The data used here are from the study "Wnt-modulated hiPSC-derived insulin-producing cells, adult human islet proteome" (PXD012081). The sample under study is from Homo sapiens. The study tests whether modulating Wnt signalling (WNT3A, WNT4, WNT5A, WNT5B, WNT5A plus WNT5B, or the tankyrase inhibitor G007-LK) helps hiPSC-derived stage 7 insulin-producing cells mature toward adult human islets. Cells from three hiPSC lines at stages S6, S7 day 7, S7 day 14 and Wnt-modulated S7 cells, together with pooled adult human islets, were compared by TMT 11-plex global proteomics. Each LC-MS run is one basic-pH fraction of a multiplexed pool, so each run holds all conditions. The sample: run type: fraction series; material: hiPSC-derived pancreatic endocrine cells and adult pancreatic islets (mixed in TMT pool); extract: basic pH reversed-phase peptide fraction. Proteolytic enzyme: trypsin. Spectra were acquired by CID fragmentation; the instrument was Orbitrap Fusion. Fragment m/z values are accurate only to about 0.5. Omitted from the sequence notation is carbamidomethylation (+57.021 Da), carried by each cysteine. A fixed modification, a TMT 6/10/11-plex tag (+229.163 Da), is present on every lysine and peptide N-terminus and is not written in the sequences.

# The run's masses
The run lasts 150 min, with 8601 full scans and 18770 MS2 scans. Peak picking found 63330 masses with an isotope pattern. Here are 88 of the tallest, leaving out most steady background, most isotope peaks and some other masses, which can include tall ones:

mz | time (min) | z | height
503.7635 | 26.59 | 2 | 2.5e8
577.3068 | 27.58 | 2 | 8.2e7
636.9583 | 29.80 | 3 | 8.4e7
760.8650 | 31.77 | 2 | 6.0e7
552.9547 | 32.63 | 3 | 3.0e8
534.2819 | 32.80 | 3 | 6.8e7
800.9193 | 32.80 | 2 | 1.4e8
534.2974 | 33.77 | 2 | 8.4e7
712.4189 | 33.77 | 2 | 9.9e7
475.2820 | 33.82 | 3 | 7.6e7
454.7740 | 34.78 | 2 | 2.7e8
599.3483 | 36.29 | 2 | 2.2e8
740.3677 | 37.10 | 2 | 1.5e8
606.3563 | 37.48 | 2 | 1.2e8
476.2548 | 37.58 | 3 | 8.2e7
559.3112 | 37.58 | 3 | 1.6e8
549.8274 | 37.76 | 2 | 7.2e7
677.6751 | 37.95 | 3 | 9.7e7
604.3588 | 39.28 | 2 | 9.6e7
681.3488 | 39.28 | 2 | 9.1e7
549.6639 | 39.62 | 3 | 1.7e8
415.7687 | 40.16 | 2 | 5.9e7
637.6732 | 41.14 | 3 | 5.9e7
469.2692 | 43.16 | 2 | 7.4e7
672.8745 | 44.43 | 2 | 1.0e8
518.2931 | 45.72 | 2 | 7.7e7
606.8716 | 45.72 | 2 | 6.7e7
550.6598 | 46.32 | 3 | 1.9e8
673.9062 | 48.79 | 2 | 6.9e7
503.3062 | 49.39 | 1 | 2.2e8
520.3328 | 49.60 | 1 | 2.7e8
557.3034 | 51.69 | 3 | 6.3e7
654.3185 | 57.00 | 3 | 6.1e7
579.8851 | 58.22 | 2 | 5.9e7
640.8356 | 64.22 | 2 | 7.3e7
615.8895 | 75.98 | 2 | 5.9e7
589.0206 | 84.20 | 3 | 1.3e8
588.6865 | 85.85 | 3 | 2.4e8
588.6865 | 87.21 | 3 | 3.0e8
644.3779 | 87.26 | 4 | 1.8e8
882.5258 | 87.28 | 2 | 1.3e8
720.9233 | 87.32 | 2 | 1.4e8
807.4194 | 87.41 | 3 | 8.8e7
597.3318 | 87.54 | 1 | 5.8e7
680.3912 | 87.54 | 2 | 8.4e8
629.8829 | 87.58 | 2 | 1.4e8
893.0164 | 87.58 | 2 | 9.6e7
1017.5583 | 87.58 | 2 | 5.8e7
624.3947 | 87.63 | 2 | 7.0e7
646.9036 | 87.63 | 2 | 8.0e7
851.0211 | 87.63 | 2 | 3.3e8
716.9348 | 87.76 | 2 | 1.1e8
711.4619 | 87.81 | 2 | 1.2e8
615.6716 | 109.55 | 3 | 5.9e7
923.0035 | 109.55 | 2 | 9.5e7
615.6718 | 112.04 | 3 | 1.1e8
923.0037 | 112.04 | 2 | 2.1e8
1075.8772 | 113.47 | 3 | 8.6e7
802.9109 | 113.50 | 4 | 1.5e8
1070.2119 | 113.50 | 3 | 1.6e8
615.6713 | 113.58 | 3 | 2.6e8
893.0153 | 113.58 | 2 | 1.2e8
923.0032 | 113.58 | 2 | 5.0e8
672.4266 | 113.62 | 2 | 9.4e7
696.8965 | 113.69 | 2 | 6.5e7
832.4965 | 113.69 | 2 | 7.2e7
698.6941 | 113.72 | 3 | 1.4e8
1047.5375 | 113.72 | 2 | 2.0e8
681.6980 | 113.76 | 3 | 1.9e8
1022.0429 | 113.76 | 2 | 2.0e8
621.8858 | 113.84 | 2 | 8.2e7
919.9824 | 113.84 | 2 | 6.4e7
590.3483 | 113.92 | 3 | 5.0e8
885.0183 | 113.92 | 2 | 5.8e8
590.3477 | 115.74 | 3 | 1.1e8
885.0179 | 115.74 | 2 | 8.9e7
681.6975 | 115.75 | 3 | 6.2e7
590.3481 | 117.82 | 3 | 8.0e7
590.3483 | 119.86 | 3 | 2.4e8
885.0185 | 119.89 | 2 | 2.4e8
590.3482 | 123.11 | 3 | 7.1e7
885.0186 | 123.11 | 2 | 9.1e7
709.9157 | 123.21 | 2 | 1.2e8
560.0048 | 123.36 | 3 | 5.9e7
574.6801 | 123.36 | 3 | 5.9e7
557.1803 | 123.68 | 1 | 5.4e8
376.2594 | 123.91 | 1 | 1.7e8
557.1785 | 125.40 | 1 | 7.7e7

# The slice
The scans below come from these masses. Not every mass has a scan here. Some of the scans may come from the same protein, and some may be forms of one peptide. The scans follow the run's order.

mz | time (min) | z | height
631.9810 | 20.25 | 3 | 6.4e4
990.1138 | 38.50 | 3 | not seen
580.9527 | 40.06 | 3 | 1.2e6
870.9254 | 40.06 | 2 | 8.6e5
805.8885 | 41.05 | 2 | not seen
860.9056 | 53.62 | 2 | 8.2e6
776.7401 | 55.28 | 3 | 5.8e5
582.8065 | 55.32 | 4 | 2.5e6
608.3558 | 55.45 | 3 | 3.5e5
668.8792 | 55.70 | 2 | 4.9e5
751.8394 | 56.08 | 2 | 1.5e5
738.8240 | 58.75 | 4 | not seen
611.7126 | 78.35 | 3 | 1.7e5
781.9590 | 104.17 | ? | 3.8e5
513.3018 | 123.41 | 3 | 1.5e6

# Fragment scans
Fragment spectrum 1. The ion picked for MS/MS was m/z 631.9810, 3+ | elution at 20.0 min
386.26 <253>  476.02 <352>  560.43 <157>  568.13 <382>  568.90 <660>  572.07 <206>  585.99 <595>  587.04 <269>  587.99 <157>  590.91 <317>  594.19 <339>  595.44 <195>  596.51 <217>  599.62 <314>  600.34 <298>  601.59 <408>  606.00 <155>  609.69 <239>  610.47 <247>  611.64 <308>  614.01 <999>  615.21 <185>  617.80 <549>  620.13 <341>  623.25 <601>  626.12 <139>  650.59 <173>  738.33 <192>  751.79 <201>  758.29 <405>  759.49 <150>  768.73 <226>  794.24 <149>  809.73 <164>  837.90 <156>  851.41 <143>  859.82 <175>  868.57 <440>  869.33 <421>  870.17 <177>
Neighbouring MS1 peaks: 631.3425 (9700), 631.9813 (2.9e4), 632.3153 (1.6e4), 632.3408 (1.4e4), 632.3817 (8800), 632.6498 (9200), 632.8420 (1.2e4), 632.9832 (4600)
Fragment annotation: 594.19 y5 | 794.24 y7 +AE | 476.02 y8²⁺ +R | 568.90 y10²⁺ +GE | 768.73 y14²⁺ | 572.07 b3 +QTL | 758.29 b5 +GE | 650.59 b10²⁺ | 809.73 b13²⁺ +CGT | 851.41 b14-H2O²⁺ | 626.12 prec-H2O³⁺
Likeliest peptide: QTLGEGERAECGTTR [0.99]

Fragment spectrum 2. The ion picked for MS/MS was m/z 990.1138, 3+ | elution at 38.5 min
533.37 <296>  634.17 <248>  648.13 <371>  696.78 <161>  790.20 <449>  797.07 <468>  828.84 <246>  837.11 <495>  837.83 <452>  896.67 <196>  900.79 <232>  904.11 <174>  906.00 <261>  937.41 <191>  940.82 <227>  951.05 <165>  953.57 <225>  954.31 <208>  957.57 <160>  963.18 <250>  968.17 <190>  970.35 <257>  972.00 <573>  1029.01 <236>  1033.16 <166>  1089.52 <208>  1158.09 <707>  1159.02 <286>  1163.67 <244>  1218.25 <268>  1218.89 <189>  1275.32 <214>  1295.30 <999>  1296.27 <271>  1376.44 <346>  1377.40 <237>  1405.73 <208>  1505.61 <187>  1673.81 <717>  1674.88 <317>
Fragment annotation: 533.37 y5 | 790.20 y8 +GAE | 1033.16 y10 +NE | 1275.32 y12 +NQ | 1376.44 y13 +T | 1505.61 y14 +E | 1673.81 y16 +PA | 837.11 y16²⁺ | 906.00 y17²⁺ +H | 970.35 y18²⁺ +E | 1163.67 y21²⁺ +PCE | 1158.09 b7 | 1295.30 b8 +H | 648.13 b8²⁺ | 696.78 b9²⁺ +P | 797.07 b11²⁺ +AE | 904.11 b13²⁺ +TN | 968.17 b14²⁺ +Q | 1218.25 b19²⁺ | 828.84 y16-NH3²⁺ or y16-H2O²⁺ | 1159.02 b7 M+1 | 1296.27 b8 M+1 | 1377.40 y13 M+1 | 1674.88 y16 M+1
Likeliest peptide: YYSPCEEHPAETNQNEGAESGTIR [0.99]

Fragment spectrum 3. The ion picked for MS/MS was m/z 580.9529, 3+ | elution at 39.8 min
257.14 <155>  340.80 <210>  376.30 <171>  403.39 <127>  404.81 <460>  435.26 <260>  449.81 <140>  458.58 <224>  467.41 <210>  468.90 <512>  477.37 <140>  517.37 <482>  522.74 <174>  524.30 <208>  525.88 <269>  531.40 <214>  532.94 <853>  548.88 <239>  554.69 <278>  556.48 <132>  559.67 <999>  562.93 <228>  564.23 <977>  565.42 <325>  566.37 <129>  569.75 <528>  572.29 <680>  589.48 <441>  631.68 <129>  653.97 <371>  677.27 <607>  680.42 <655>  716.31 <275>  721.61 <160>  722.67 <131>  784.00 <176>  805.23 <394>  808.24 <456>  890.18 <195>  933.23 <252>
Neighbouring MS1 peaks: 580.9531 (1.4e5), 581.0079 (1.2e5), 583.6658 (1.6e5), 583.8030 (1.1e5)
Fragment annotation: 435.26 y3 +MER | 564.23 y4 +E | 677.27 y5 +I | 805.23 y6 +Q | 403.39 y6²⁺ | 933.23 y7 +Q | 467.41 y7²⁺ | 531.40 y8²⁺ +Q | 517.37 b3 +SEA | 680.42 b4 +Y | 340.80 b4²⁺ | 808.24 b5 +Q | 468.90 b6²⁺ +Q | 532.94 b7²⁺ +Q | 589.48 b8²⁺ +I | 653.97 b9²⁺ +E | 784.00 b11²⁺ +ME | 565.42 y4 M+1
Likeliest peptide: SEAYQQQIEMER [0.99]

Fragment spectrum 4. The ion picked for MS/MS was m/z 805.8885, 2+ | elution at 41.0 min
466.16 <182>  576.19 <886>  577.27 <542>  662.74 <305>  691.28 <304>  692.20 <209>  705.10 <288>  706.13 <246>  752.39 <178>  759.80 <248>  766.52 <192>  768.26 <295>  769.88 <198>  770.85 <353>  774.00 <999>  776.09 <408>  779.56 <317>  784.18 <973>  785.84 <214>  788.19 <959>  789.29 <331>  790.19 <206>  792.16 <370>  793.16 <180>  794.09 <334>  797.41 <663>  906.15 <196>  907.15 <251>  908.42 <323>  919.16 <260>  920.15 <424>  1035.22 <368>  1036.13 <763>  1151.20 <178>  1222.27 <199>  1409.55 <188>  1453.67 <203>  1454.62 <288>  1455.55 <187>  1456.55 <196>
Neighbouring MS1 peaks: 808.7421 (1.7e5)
Fragment annotation: 466.16 y3 +QYR | 906.15 y7 | 1035.22 y8 +E | 576.19 b3 +CAD | 705.10 b4 +E | 919.16 b6 +LT
Likeliest peptide: CADELTPEQYR [0.98]

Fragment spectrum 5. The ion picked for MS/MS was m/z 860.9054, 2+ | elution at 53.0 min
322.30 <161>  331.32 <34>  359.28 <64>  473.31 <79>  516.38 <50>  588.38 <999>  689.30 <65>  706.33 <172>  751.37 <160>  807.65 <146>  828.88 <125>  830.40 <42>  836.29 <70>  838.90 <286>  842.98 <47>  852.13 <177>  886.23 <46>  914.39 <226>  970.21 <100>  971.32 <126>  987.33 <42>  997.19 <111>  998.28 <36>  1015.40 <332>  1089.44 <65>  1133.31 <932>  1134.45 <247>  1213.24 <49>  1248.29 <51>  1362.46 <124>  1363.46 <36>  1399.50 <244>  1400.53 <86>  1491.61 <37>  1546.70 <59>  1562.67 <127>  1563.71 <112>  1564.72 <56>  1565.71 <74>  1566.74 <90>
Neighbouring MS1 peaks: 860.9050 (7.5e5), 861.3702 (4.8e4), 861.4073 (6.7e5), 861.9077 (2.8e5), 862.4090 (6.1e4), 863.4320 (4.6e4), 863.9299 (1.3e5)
Fragment annotation: 322.30 y2 +FR | 706.33 y6 | 807.65 y7 +T | 970.21 y8 +Y | 1133.31 y9 +Y | 1362.46 y11 +ND | 359.28 b1 +E | 473.31 b2 +N | 588.38 b3 +D | 751.37 b4 +Y | 914.39 b5 +Y | 1015.40 b6 +T | 1399.50 b10 | 1546.70 b11 +F | 689.30 y6-NH3 | 331.32 a1 | 886.23 a5 | 987.33 a6 | 852.13 prec-H2O²⁺ | 1134.45 y9 M+1 | 1363.46 y11 M+1 | 1400.53 b10 M+1
Likeliest peptide: ENDYYTPTGEFR [0.99]

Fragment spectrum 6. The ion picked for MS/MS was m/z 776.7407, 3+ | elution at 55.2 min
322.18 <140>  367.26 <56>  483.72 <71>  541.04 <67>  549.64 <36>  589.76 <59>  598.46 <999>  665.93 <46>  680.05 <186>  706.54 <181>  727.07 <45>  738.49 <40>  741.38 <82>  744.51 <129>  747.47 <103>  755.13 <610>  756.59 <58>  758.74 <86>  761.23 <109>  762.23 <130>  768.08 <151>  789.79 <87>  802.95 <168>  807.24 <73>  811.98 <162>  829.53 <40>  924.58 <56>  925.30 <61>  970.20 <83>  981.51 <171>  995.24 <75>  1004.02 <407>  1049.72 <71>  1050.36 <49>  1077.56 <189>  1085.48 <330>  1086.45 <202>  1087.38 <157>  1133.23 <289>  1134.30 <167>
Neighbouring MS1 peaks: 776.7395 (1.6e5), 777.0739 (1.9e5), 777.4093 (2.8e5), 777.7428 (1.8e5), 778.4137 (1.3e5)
Compared with scan 5, this peptide measures about 607.40 Da heavier. The peaks in common include scan 5's y2, y7, y8 and y9.
Fragment annotation: 322.18 y2 +FR | 807.24 y7 | 970.20 y8 +Y | 1133.23 y9 +Y | 925.30 y13²⁺ | 981.51 y14²⁺ +I | 367.26 b1 +H | 483.72 b4²⁺ +IKE | 541.04 b5²⁺ +N | 598.46 b6²⁺ +D | 680.05 b7²⁺ +Y | 761.23 b8²⁺ +Y | 811.98 b9²⁺ +T | 1004.02 b13²⁺ | 1077.56 b14²⁺ +F | 802.95 b9-H2O²⁺ | 1134.30 y9 M+1
Likeliest peptide: HIKENDYYTPTGEFR [0.99]

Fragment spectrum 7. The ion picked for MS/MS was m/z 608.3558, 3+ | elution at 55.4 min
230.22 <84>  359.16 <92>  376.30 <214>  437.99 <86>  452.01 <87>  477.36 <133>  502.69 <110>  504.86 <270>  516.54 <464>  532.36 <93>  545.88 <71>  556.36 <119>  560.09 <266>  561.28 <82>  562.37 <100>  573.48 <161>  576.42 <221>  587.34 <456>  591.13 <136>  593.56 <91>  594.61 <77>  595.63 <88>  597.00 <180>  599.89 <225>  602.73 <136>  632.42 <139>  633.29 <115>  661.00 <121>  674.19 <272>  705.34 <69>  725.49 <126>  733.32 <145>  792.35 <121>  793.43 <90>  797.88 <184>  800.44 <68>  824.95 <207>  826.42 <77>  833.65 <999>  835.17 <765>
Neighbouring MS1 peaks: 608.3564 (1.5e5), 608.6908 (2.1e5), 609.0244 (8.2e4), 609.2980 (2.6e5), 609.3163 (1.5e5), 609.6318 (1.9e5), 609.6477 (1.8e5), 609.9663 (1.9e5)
Fragment annotation: 376.30 y1 +K | 477.36 y2 +T | 705.34 y4 +VE | 792.35 y5 +S | 733.32 y8²⁺ +KWE | 359.16 b1 +E | 452.01 b3²⁺ +KW | 516.54 b4²⁺ +E | 560.09 b5²⁺ +S | 674.19 b7²⁺ +VE | 602.73 prec-H2O³⁺
Likeliest peptide: EKWESVETK [0.98]

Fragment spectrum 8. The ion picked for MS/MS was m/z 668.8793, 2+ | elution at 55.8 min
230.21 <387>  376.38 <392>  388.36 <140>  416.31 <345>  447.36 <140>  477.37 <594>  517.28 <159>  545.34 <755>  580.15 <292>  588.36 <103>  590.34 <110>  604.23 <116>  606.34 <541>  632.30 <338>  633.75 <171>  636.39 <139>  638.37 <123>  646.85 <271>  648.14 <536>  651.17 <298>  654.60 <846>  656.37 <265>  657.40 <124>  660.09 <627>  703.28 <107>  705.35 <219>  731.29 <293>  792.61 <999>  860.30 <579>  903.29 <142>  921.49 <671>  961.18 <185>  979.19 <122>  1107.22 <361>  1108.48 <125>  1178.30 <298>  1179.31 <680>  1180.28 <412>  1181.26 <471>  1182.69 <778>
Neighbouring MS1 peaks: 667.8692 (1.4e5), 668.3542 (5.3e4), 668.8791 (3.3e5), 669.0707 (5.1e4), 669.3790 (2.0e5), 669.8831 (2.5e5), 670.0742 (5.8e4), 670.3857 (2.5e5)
Relative to scan 7, this peptide measures about 486.30 Da lighter. The peaks in common include scan 7's y1, y2, y4 and y5.
Fragment annotation: 376.38 y1 +K | 477.37 y2 +T | 606.34 y3 +E | 705.35 y4 +V | 792.61 y5 +S | 921.49 y6 +E | 416.31 b1 +W | 545.34 b2 +E | 632.30 b3 +S | 731.29 b4 +V | 860.30 b5 +E | 588.36 y3-H2O | 388.36 a1 | 517.28 a2 | 604.23 a3 | 703.28 a4 | 660.09 prec-H2O²⁺
Likeliest peptide: WESVETK [0.99]

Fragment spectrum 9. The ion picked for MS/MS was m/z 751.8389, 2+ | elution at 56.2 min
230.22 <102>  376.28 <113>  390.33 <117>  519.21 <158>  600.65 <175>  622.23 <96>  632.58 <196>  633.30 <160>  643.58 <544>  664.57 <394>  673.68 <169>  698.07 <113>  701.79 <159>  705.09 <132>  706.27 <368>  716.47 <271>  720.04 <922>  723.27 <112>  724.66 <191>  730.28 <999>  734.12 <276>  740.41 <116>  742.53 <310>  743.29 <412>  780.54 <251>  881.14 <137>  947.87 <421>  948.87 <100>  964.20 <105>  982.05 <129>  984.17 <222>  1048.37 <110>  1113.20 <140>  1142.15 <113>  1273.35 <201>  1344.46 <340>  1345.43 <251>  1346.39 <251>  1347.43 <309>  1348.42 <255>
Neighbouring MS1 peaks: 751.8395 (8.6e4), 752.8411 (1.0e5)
Fragment annotation: 622.23 y4 | 723.27 y5 +T | 390.33 b1 +C | 519.21 b2 +E | 633.30 b3 +N | 780.54 b4 +F | 706.27 y5-NH3 | 743.29 prec-H2O²⁺
Likeliest peptide: CENFTTCWR [0.99]

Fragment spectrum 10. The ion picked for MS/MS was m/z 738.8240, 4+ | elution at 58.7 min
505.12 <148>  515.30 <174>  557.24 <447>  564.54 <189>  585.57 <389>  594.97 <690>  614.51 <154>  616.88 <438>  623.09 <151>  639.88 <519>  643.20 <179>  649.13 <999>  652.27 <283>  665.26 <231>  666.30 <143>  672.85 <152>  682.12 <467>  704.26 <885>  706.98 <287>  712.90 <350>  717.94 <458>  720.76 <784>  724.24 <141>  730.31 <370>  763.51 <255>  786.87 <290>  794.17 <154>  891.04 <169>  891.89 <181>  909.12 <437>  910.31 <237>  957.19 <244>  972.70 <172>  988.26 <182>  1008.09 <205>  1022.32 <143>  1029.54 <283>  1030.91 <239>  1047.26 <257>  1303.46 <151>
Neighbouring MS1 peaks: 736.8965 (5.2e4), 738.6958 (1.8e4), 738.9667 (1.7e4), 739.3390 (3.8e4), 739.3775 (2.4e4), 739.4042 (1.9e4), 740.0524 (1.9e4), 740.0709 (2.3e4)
Fragment annotation: 505.12 y4 | 665.26 y5 +C | 794.17 y6 +E | 909.12 y7 +D | 1008.09 y8 +V | 704.26 b10²⁺ | 972.70 b14²⁺ | 649.13 b14³⁺ | 1022.32 b15²⁺ +V | 682.12 b15³⁺ | 891.04 y7-H2O or b13²⁺ | 910.31 y7 M+1
Likeliest peptide: SGYEFADDRHTCIYVDECSENR [0.90]

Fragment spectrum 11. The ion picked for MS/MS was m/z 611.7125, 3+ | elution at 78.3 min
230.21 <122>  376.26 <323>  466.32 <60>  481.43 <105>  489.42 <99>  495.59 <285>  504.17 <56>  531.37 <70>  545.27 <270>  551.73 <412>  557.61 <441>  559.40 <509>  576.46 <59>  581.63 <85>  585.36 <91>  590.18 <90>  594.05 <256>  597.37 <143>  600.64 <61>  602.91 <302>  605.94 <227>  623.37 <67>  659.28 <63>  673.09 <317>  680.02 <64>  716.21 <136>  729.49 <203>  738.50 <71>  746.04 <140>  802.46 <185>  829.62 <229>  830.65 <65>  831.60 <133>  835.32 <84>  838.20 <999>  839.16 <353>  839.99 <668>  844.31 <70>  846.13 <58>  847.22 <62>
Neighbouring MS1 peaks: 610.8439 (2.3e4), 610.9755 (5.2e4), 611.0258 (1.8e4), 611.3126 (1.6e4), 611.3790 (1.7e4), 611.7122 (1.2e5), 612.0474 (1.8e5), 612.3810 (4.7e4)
Fragment annotation: 376.26 y1 +K | 489.42 y2 +L | 716.21 y4 +LN | 844.31 y5 +Q | 746.04 y8²⁺ +KCE | 495.59 b4²⁺ | 559.40 b5²⁺ +Q | 673.09 b7²⁺ +LN | 729.49 b8²⁺ +L | 585.36 y3-H2O | 605.94 prec-H2O³⁺
Likeliest peptide: IKCEQLNLK [0.99]

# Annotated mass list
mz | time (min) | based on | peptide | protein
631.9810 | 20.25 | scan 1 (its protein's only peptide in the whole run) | QTLGEGERAECGTTR | SRGAP3 (rests on one peptide)
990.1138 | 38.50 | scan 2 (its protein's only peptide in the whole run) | YYSPCEEHPAETNQNEGAESGTIR | ARHGEF35 (rests on one peptide)
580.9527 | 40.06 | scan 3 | SEAYQQQIEMER | DST
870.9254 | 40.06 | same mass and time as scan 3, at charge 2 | SEAYQQQIEMER | DST
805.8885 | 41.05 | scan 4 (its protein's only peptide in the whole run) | CADELTPEQYR | CSGALNACT2 (rests on one peptide)
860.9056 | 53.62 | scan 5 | ENDYYTPTGEFR | STT3A
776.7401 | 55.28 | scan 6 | HIKENDYYTPTGEFR | STT3A
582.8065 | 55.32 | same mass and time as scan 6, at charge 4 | HIKENDYYTPTGEFR | STT3A
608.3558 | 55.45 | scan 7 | EKWESVETK | DST
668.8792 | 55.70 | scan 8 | WESVETK | DST
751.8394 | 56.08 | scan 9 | CENFTTCWR | DST
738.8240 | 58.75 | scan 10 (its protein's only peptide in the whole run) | SGYEFADDRHTCIYVDECSENR | NID2 (rests on one peptide)
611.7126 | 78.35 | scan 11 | IKCEQLNLK | DST
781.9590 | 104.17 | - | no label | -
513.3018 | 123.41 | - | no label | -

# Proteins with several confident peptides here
- Scans 3, 7, 8, 9 and 11: 5 peptides of Dystonin (DST, Q03001). These scans cover residues 173-181, 3735-3743, 6315-6326 and 6574-6582 of its 7570 residues.
- Scans 5 and 6: 2 peptides of Dolichyl-diphosphooligosaccharide--protein glycosyltransferase subunit STT3A (STT3A, P46977). These scans cover residues 611-625 of its 705 residues.